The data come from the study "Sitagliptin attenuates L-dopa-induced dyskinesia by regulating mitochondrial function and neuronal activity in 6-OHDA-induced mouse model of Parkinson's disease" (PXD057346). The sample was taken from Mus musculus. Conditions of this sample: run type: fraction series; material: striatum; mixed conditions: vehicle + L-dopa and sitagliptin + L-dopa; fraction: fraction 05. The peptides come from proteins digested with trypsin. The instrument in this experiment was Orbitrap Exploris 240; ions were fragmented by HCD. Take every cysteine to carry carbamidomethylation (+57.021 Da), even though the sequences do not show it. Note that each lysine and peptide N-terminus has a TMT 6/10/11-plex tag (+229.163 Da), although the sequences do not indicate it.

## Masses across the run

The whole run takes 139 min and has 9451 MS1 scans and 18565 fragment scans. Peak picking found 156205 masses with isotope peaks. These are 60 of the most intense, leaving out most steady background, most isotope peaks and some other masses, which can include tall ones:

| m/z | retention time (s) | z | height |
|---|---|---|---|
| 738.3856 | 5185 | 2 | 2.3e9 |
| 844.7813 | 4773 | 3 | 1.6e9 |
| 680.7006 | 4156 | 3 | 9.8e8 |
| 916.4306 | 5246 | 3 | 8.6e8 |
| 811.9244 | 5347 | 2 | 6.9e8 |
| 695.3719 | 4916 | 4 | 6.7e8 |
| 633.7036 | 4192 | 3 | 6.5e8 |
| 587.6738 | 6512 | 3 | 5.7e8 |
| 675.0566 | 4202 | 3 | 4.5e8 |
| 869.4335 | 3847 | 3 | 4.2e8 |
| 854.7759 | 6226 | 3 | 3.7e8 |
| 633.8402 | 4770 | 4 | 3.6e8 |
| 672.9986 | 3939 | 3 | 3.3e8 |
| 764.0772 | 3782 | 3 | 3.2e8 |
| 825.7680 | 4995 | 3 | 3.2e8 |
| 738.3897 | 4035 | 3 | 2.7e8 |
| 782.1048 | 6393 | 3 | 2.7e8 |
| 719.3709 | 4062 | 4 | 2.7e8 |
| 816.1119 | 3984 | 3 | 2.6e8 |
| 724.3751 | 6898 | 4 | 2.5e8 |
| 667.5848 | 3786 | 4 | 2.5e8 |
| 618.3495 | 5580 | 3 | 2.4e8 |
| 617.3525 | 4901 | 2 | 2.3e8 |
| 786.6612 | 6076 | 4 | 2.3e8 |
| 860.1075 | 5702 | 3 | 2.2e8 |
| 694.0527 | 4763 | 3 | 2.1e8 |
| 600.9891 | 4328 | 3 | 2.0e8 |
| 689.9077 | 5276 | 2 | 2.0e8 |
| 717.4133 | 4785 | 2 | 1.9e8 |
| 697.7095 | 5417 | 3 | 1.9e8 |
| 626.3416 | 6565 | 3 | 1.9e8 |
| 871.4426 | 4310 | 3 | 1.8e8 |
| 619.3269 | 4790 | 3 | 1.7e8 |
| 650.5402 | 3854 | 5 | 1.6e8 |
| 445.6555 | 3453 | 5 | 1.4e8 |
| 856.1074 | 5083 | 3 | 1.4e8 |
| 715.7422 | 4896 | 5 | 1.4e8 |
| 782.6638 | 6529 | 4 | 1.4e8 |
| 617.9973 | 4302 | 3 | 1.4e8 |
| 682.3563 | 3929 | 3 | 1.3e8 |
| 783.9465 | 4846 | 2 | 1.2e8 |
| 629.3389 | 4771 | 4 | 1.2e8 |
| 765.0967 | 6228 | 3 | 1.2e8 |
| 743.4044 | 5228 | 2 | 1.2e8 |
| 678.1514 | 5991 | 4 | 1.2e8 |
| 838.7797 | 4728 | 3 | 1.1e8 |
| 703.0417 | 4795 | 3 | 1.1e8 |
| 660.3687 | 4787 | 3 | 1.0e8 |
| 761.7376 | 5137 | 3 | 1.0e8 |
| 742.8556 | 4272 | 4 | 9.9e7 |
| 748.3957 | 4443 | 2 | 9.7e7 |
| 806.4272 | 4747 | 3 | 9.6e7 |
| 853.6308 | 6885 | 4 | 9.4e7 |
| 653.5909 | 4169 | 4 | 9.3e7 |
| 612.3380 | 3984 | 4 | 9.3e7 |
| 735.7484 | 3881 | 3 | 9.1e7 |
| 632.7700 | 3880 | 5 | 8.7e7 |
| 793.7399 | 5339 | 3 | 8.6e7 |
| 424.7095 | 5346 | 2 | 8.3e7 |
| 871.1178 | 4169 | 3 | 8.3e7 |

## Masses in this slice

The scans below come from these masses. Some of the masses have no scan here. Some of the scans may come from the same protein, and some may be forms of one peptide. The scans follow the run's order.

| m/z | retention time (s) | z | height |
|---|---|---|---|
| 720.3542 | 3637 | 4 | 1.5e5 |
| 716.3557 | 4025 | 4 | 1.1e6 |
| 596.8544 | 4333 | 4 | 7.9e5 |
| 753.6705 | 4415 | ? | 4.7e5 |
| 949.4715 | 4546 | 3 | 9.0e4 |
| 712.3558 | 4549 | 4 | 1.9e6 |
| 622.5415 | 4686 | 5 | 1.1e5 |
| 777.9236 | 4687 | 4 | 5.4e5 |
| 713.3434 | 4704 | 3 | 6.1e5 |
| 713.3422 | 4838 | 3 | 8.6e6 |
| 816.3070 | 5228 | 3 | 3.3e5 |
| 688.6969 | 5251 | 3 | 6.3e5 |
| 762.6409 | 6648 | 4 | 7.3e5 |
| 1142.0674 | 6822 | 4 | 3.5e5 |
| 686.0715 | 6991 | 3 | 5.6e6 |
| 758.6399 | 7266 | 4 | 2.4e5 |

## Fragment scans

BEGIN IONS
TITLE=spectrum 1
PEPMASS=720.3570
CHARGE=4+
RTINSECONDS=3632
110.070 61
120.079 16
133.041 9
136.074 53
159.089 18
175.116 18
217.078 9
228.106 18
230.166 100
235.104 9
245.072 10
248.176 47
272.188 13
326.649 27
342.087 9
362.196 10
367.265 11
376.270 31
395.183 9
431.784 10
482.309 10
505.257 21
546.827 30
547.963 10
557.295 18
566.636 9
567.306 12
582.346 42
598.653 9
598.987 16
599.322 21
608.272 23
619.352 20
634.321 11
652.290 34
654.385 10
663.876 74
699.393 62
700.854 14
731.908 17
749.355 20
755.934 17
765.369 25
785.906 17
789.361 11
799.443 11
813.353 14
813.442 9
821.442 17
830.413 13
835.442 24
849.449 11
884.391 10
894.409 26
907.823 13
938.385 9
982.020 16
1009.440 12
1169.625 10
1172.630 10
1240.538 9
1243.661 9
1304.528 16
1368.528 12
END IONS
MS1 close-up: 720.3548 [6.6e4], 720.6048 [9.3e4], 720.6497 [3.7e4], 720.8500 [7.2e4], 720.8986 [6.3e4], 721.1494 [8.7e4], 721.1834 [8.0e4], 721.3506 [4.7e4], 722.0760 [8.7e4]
Putative peptide: M[Oxidation]QM[Oxidation]LEDEDDLAYAETEKK (good)
Source protein: Cytoplasmic dynein 1 heavy chain 1 (Dync1h1, Q9JHU4)
Ions assigned: Y immonium (136.074); tag ion (230.166); y2^2+ (367.265); y1 (376.270); y3^2+ (431.784); y4^2+ (482.309); b2 (505.257); y5^2+ (546.827); y6^2+ (582.346); b3 (652.290); y7^2+ (663.876); y8^2+ (699.393); y9^2+ (755.934); b4 (765.369); y10^2+ (813.442); b5-CH4SO (830.413); b5 (894.409); b6 (1009.440); b9-CH4SO (1304.528); b9 (1368.528)

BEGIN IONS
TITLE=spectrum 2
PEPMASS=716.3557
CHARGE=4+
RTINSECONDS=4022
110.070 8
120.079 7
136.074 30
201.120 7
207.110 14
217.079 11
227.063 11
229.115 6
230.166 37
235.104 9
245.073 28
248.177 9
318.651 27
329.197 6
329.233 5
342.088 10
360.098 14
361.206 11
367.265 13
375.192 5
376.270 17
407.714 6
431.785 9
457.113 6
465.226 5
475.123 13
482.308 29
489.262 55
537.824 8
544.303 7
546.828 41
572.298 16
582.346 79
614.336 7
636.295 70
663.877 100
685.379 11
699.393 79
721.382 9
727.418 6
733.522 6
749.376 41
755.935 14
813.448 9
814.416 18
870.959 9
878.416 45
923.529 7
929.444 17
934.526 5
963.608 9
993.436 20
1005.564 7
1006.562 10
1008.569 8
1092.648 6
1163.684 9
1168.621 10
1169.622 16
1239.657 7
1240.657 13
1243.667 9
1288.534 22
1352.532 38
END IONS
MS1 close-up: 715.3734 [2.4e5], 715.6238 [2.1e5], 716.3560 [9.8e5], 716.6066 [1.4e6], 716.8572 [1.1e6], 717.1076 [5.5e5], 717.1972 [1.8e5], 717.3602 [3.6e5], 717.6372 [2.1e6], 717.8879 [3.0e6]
Against scan 1, this peptide measures about 16.01 Da lighter. Recurring here: that scan's y3^2+, y4^2+, y5^2+, y6^2+, y7^2+, y8^2+, y9^2+ and y10^2+. Shifted by that mass: that scan's b2 to 489.262, b3 to 636.295, b4 to 749.376, b5 to 878.416, b6 to 993.436.
Putative peptide: MQM[Oxidation]LEDEDDLAYAETEKK (firm)
Source protein: Cytoplasmic dynein 1 heavy chain 1 (Dync1h1, Q9JHU4)
Ions assigned: Y immonium (136.074); DL-CO internal (201.120); AY-CO internal (207.110); ED-CO internal (217.079); ED-H2O internal (227.063); DL internal (229.115); tag ion (230.166); AY internal (235.104); ED internal (245.073); DED-H2O internal (342.088); DED internal (360.098); b1 (361.206); y2^2+ (367.265); y1 (376.270); y3^2+ (431.785); DEDD internal (475.123); y4^2+ (482.308); b2 (489.262); y5-H2O^2+ (537.824); y5^2+ (546.828); b3-CH4SO (572.298); y6^2+ (582.346); b3 (636.295); y7^2+ (663.877); b4-CH4SO (685.379); y8^2+ (699.393); a4 (721.382); y2 (733.522); b4 (749.376); y9^2+ (755.935); y10^2+ (813.448); b5-CH4SO (814.416); y11^2+ (870.959); b5 (878.416); b6-CH4SO (929.444); y4 (963.608); b6 (993.436); y5 (1092.648); y6 (1163.684); b9-CH4SO (1288.534); b9 (1352.532)

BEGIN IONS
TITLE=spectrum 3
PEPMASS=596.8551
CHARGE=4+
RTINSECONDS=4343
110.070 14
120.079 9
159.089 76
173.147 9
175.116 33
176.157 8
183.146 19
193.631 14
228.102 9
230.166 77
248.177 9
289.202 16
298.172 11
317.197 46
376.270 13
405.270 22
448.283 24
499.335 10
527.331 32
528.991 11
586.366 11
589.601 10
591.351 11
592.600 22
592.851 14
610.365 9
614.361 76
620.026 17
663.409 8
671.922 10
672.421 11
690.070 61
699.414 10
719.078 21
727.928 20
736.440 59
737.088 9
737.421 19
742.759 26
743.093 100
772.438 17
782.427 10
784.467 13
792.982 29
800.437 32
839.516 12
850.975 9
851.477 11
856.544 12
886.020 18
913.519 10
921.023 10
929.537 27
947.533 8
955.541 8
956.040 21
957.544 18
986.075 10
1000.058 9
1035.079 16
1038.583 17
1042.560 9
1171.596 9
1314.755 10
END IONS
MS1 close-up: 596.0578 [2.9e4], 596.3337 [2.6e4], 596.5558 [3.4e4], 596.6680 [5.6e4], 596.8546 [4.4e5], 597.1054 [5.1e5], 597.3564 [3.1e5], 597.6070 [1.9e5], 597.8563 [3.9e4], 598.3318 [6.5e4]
Putative peptide: SPLSWIEEKGPGLKR (firm)
Source protein: Biliverdin reductase A (Blvra, Q9CY64)
Ions assigned: W immonium (159.089); y1 (175.116); tag ion (230.166); a1 (289.202); PLS internal (298.172); b1 (317.197); y7^3+ (405.270); y8^3+ (448.283); a3 (499.335); b3 (527.331); y10^3+ (528.991); a4 (586.366); precursor-NH3^4+ (592.600); precursor-NH3^4+ isotope (592.851); b4 (614.361); y12^3+ (620.026); y8-NH3^2+ (663.409); y8^2+ (671.922); y8^2+ isotope (672.421); y14^3+ (690.070); y9-NH3^2+ (727.928); y9^2+ (736.440); a5 (772.438); b5-H2O (782.427); y10-NH3^2+ (784.467); y10^2+ (792.982); b5 (800.437); y6-NH3 (839.516); y6 (856.544); y11^2+ (886.020); b6 (913.519); y12-NH3^2+ (921.023); y12^2+ (929.537); y13^2+ (986.075); b7 (1042.560); b8 (1171.596)

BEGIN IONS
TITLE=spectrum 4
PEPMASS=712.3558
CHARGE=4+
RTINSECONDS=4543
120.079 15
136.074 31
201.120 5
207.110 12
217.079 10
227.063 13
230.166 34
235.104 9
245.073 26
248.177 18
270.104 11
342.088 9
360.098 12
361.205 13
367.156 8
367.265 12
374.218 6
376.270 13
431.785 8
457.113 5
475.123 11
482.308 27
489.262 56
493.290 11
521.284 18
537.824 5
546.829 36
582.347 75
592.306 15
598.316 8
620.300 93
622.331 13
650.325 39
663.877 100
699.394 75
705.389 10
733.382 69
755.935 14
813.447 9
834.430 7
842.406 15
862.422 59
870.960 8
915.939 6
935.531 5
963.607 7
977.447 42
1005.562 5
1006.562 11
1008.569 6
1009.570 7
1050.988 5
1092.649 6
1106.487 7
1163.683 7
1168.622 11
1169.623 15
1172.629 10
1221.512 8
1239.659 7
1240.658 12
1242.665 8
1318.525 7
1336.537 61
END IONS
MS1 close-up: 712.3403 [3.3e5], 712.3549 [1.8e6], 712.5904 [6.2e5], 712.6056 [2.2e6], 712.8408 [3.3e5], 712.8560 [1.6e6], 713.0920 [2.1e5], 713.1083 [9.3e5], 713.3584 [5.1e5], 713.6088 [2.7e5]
Compared with scan 2, this peptide measures about 16.00 Da lighter. The peaks in common include that scan's y5^2+, y6, y6^2+, y7^2+, y8^2+, y9^2+, y10^2+ and y11^2+. Moved by the same mass: that scan's b3 to 620.300, b4 to 733.382, b5 to 862.422, b6 to 977.447, b9 to 1336.537.
Putative peptide: MQMLEDEDDLAYAETEKK (firm)
Source protein: Cytoplasmic dynein 1 heavy chain 1 (Dync1h1, Q9JHU4)
Ions assigned: Y immonium (136.074); AY-CO internal (207.110); ED-CO internal (217.079); ED-H2O internal (227.063); tag ion (230.166); AY internal (235.104); ED internal (245.073); DED-H2O internal (342.088); DED internal (360.098); b1 (361.205); y2^2+ (367.265); y1 (376.270); y3^2+ (431.785); DEDD internal (475.123); y4^2+ (482.308); b2 (489.262); y5-H2O^2+ (537.824); y5^2+ (546.829); y6^2+ (582.347); a3 (592.306); b3 (620.300); y7^2+ (663.877); y8^2+ (699.394); a4 (705.389); b4 (733.382); y9^2+ (755.935); y10^2+ (813.447); a5 (834.430); b5 (862.422); y11^2+ (870.960); y4 (963.607); b6 (977.447); y5 (1092.649); b7 (1106.487); y6 (1163.683); b8 (1221.512); b9-H2O (1318.525); b9 (1336.537)

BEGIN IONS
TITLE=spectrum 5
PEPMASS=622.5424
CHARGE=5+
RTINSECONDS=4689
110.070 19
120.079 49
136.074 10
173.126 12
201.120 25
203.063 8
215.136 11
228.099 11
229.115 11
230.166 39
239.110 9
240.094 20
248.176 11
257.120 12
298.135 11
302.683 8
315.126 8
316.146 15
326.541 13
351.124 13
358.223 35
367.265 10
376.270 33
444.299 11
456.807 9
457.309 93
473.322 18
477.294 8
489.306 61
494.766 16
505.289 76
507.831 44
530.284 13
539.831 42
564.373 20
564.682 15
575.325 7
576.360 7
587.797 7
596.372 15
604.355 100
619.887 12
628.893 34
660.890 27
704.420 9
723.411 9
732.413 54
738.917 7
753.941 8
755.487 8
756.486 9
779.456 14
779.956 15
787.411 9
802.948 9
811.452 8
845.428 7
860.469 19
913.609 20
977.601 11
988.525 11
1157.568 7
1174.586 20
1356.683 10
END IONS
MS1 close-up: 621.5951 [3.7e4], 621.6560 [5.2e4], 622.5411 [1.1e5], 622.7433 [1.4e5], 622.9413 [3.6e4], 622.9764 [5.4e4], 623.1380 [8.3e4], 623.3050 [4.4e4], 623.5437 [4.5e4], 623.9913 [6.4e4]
Putative peptide: QFVQQQADLSIDSVELTPM[Oxidation]KK (firm)
Source protein: Hyccin 2 (Hycc2, Q8C729)
Ions assigned: F immonium (120.079); LS-CO internal (173.126); LS internal (201.120); DS internal (203.063); LT internal (215.136); DL internal (229.115); tag ion (230.166); QQ internal (257.120); DLS-H2O internal (298.135); QAD internal (315.126); DLS internal (316.146); y4^3+ (326.541); b1 (358.223); y2^2+ (367.265); y1 (376.270); y4-CH4SO^2+ (457.309); a2 (477.294); y4^2+ (489.306); b2 (505.289); y5-CH4SO^2+ (507.831); y5^2+ (539.831); y6-CH4SO^2+ (564.373); a3 (576.360); y6^2+ (596.372); b3 (604.355); y7-CH4SO^2+ (628.893); y7^2+ (660.890); a4 (704.420); b4 (732.413); y9^2+ (753.941); y10-CH4SO^2+ (779.456); y10-CH4SO^2+ isotope (779.956); y10-NH3^2+ (802.948); y10^2+ (811.452); b5 (860.469); y4-CH4SO (913.609); y4 (977.601); b6 (988.525); b8-NH3 (1157.568); b8 (1174.586); b10-H2O (1356.683)

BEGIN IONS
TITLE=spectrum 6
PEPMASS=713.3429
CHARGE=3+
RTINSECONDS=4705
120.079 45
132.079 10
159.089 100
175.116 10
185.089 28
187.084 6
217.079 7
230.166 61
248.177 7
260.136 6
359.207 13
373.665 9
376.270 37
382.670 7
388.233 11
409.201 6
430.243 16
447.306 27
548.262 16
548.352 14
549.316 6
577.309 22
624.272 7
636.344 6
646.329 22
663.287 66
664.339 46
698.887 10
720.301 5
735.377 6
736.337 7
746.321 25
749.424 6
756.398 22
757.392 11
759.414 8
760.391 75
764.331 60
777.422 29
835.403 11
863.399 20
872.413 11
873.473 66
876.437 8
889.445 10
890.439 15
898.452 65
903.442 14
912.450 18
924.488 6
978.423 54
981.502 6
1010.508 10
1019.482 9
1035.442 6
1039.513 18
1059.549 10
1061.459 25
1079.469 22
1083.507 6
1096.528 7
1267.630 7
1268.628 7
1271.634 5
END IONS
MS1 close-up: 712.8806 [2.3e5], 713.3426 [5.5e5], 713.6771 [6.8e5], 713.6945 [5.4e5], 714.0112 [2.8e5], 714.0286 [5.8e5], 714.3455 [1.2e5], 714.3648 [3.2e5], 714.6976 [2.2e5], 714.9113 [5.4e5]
Putative peptide: SACDTVDTWLD[Dehydrated]DTAK (tentative) / SACDTVDTWLDD[Dehydrated]TAK (tentative)
The fragments leave the site open.
Source protein: Cytoplasmic dynein 1 heavy chain 1 (Dync1h1, Q9JHU4)
Ions assigned under the best match: W immonium (159.089); DT internal (217.079); tag ion (230.166); y1 (376.270); b2 (388.233); y2 (447.306); b3 (548.262); y3 (548.352); b4 (663.287); a5 (736.337); b5-H2O (746.321); y5 (760.391); b5 (764.331); a6 (835.403); b6 (863.399); y6 (873.473); b7 (978.423); y7 (1059.549); b8-H2O (1061.459); b8 (1079.469)

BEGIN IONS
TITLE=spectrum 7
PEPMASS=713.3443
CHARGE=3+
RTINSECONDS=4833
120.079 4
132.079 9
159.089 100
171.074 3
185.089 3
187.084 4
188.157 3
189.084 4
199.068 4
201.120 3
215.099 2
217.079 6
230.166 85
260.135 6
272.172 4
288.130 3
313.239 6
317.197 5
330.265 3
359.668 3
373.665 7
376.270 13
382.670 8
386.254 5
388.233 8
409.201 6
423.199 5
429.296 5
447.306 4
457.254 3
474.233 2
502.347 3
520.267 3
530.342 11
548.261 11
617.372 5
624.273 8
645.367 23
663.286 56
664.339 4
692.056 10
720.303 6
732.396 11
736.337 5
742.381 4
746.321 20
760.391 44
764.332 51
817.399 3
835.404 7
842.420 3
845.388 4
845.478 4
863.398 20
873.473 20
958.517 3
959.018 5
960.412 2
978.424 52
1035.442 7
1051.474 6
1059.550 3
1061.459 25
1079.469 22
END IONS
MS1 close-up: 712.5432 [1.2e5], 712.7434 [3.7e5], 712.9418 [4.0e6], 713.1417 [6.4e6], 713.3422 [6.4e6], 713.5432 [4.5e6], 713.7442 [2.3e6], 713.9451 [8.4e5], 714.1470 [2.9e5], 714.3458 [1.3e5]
Putative peptide: not identified

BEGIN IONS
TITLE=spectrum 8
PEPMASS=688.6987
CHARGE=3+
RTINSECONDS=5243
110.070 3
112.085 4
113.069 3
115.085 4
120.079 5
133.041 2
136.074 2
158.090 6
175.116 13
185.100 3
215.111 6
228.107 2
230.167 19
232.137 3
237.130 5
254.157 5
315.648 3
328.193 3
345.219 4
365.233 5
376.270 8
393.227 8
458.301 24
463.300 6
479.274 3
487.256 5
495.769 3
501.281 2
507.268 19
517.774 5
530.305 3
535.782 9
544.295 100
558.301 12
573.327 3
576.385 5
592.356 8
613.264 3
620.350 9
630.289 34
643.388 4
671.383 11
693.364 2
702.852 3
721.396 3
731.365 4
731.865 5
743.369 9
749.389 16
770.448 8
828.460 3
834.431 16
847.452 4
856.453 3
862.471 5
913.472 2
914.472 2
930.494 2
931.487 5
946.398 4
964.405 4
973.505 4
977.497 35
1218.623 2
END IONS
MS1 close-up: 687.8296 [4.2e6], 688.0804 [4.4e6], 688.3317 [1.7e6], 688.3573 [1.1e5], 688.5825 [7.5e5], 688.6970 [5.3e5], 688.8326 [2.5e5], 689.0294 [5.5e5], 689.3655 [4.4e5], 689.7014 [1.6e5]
Putative peptide: YNIELDPRFNDILGR (firm)
Source protein: Casein kinase II subunit alpha (Csnk2a1, Q60737)
Ions assigned: R-NH3 immonium (112.085); F immonium (120.079); Y immonium (136.074); y1-NH3 (158.090); y1 (175.116); y2-NH3 (215.111); tag ion (230.167); y2 (232.137); PR internal (254.157); y3-NH3 (328.193); y3 (345.219); a1 (365.233); b1 (393.227); y4 (458.301); a2 (479.274); y8-NH3^2+ (487.256); y8^2+ (495.769); b2 (507.268); y9-NH3^2+ (535.782); y9^2+ (544.295); y5 (573.327); a3 (592.356); b3 (620.350); PRFND internal (630.289); a4 (721.396); PRFNDI internal (743.369); b4 (749.389); y7 (834.431); b5 (862.471); y8-NH3 (973.505); b6 (977.497)

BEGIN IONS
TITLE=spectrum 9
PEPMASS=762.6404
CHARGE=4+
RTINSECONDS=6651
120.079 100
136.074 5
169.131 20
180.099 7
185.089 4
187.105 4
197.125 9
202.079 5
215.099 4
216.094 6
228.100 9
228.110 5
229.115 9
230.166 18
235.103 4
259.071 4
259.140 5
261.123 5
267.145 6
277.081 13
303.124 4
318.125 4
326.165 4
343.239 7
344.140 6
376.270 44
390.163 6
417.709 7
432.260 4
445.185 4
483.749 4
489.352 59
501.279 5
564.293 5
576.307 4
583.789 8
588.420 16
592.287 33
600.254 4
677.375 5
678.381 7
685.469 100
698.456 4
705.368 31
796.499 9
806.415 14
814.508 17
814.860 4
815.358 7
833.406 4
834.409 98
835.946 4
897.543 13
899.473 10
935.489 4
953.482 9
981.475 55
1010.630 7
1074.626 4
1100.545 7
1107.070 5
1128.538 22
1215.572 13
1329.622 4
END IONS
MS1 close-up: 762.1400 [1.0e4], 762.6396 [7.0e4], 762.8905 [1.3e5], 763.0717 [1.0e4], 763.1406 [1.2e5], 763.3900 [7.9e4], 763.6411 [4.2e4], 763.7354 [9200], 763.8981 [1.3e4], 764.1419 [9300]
Putative peptide: TTCLEFFSNTTDVEVLM[Oxidation]EPVLK (firm)
Source protein: Thymidine kinase 2, mitochondrial (Tk2, Q9R088)
Ions assigned: F immonium (120.079); PV-CO internal (169.131); DV-CO internal (187.105); PV internal (197.125); SN internal (202.079); DV internal (215.099); NT internal (216.094); VE internal (229.115); tag ion (230.166); FS internal (235.103); M[Oxidation]E-H2O internal (259.071); LM[Oxidation] internal (261.123); M[Oxidation]E internal (277.081); SNT internal (303.124); TTD internal (318.125); EPV internal (326.165); y4^2+ (343.239); DVE internal (344.140); y1 (376.270); LM[Oxidation]E internal (390.163); b2 (432.260); TDVE internal (445.185); y2 (489.352); a3 (564.293); y3 (588.420); b3 (592.287); a4 (677.375); y4 (685.469); b4 (705.368); y5-H2O (796.499); a5 (806.415); y5 (814.508); b5 (834.409); y6-CH4SO (897.543); a6 (953.482); b6 (981.475); y7-CH4SO (1010.630); y7 (1074.626); a7 (1100.545); b7 (1128.538); b8 (1215.572); b9 (1329.622)

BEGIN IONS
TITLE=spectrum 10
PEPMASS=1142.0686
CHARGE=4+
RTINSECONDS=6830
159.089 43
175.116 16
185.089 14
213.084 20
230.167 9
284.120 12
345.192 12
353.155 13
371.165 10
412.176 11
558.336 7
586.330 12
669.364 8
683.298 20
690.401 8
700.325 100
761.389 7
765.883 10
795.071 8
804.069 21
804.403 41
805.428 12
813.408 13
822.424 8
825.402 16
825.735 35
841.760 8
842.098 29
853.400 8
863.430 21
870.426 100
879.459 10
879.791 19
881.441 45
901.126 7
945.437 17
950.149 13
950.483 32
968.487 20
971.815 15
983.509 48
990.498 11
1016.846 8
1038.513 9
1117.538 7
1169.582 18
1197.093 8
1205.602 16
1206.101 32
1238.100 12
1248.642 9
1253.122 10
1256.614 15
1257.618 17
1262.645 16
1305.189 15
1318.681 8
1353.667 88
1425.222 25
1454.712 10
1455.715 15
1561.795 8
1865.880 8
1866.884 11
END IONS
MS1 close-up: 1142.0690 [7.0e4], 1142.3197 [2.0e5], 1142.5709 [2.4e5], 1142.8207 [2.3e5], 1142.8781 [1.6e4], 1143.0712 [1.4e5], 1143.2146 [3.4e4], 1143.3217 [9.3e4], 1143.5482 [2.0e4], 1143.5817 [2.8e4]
Putative peptide: DIQM[Oxidation]PDGIRREEFVQWVELLPDAQTPSWLGLPNNAER (good)
Source protein: Cytoplasmic dynein 1 heavy chain 1 (Dync1h1, Q9JHU4)
Ions assigned: W immonium (159.089); y1 (175.116); PS internal (185.089); PD internal (213.084); tag ion (230.167); PDA internal (284.120); b1 (345.192); PSW-H2O internal (353.155); PSW internal (371.165); PDAQ internal (412.176); a3 (558.336); b3 (586.330); b4-CH4SO (669.364); y6-NH3 (683.298); y6 (700.325); y7 (813.408); b18^3+ (825.402); b18^3+ isotope (825.735); y8-NH3 (853.400); y8 (870.426); b6-CH4SO (881.441); b6 (945.437); y9 (983.509); y10 (1169.582); y11 (1256.614); y11 isotope (1257.618); y12 (1353.667); y13 (1454.712); y13 isotope (1455.715); y17 (1865.880); y17 isotope (1866.884)

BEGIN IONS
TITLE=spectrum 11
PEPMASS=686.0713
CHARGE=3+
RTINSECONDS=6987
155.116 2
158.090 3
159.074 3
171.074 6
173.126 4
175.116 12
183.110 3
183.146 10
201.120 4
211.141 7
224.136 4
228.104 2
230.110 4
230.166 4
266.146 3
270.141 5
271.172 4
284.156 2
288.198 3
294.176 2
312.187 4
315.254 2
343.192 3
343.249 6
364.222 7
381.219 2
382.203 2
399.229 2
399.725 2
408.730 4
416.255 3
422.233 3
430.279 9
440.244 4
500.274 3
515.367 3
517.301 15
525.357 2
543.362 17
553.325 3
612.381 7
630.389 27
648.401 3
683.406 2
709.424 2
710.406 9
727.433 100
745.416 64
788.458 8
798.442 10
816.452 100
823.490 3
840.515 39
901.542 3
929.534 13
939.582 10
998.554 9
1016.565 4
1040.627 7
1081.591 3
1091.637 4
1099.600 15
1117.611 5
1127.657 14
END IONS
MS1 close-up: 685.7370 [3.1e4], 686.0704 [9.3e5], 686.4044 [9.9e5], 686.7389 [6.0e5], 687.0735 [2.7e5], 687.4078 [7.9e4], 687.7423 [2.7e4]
Putative peptide: LSLSN[Deamidated]AISTVLPLTQLR (firm)
Source protein: Cytoplasmic dynein 1 heavy chain 1 (Dync1h1, Q9JHU4)
Ions assigned: y1-NH3 (158.090); SL-CO internal (173.126); y1 (175.116); SL-H2O internal (183.110); LP-CO internal (183.146); SL internal (201.120); LP internal (211.141); TQ internal (230.110); tag ion (230.166); y2-NH3 (271.172); y2 (288.198); PLT-H2O internal (294.176); PLT internal (312.187); a1 (315.254); LTQ internal (343.192); b1 (343.249); y6^2+ (364.222); y3-NH3 (399.229); y3 (416.255); b2 (430.279); PLTQ internal (440.244); y4-NH3 (500.274); a3 (515.367); y4 (517.301); b3 (543.362); PLTQL internal (553.325); b4-H2O (612.381); b4 (630.389); y6-H2O (709.424); y6-NH3 (710.406); y6 (727.433); b5 (745.416); a6 (788.458); b6-H2O (798.442); b6 (816.452); y7-NH3 (823.490); y7 (840.515); a7 (901.542); b7 (929.534); y8 (939.582); b8-H2O (998.554); b8 (1016.565); y9 (1040.627); b9-H2O (1099.600); b9 (1117.611); y10 (1127.657)

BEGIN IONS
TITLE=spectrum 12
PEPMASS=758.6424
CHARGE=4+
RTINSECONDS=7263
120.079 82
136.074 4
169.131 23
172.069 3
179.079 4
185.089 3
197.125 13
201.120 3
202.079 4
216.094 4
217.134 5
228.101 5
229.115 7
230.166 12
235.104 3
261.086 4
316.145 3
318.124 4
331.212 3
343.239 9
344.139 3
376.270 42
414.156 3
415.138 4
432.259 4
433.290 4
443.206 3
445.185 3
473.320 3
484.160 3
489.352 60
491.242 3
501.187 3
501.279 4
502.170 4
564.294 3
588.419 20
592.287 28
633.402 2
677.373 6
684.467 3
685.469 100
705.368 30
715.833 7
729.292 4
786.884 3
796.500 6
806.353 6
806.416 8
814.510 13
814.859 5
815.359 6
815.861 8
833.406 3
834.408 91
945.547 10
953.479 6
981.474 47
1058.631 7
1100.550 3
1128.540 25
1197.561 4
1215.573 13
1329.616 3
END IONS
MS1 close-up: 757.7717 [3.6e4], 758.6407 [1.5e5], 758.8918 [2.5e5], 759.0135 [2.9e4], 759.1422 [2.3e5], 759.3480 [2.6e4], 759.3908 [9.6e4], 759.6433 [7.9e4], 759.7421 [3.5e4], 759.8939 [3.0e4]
Against scan 9, this peptide measures about 15.99 Da lighter. Shared peaks include scan 9's b8, b9, y1, y2, y3, y4, y4^2+ and y5. Shifted by that mass: that scan's y7 to 1058.631.
Putative peptide: TTCLEFFSNTTDVEVLMEPVLK (firm)
Source protein: Thymidine kinase 2, mitochondrial (Tk2, Q9R088)
Ions assigned: F immonium (120.079); PV-CO internal (169.131); PV internal (197.125); VE-CO internal (201.120); SN internal (202.079); NT internal (216.094); VE internal (229.115); tag ion (230.166); FS internal (235.104); ME internal (261.086); TDV internal (316.145); TTD internal (318.124); b1 (331.212); y4^2+ (343.239); DVE internal (344.139); y1 (376.270); b2 (432.259); DVEV internal (443.206); TDVE internal (445.185); y2 (489.352); a3 (564.294); y3 (588.419); b3 (592.287); a4 (677.373); y4 (685.469); b4 (705.368); y5-H2O (796.500); a5 (806.416); y5 (814.510); b5 (834.408); y6 (945.547); a6 (953.479); b6 (981.474); y7 (1058.631); a7 (1100.550); b7 (1128.540); b8-H2O (1197.561); b8 (1215.573); b9 (1329.616)

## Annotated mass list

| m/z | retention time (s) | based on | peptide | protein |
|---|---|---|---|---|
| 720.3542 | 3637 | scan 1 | M[Oxidation]QM[Oxidation]LEDEDDLAYAETEKK | Dync1h1 |
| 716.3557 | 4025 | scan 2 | MQM[Oxidation]LEDEDDLAYAETEKK | Dync1h1 |
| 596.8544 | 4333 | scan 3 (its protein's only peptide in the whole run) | SPLSWIEEKGPGLKR | Blvra (rests on one peptide) |
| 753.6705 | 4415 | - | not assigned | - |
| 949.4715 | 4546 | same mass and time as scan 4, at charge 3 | MQMLEDEDDLAYAETEKK | Dync1h1 |
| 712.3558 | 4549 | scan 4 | MQMLEDEDDLAYAETEKK | Dync1h1 |
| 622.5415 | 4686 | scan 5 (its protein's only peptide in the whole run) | QFVQQQADLSIDSVELTPM[Oxidation]KK | Hycc2 (rests on one peptide) |
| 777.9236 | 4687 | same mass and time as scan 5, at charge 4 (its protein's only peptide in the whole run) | QFVQQQADLSIDSVELTPM[Oxidation]KK | Hycc2 (rests on one peptide) |
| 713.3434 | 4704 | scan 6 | SACDTVDTWLD[Dehydrated]DTAK (site uncertain) | Dync1h1 |
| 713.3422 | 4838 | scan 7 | not assigned | - |
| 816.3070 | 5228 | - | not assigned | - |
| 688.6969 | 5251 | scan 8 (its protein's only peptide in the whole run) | YNIELDPRFNDILGR | Csnk2a1 (rests on one peptide) |
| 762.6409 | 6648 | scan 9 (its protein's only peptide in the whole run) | TTCLEFFSNTTDVEVLM[Oxidation]EPVLK | Tk2 (rests on one peptide) |
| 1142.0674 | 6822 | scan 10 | DIQM[Oxidation]PDGIRREEFVQWVELLPDAQTPSWLGLPNNAER | Dync1h1 |
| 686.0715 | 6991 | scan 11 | LSLSN[Deamidated]AISTVLPLTQLR | Dync1h1 |
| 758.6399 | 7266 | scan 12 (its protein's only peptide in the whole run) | TTCLEFFSNTTDVEVLMEPVLK | Tk2 (rests on one peptide) |

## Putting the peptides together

- Scans 1, 2, 4, 6, 10 and 11: 4 peptides of Cytoplasmic dynein 1 heavy chain 1 (Dync1h1, Q9JHU4). These scans cover residues 4212-4226, 4291-4327, 4344-4361 and 4573-4589 of its 4644 residues.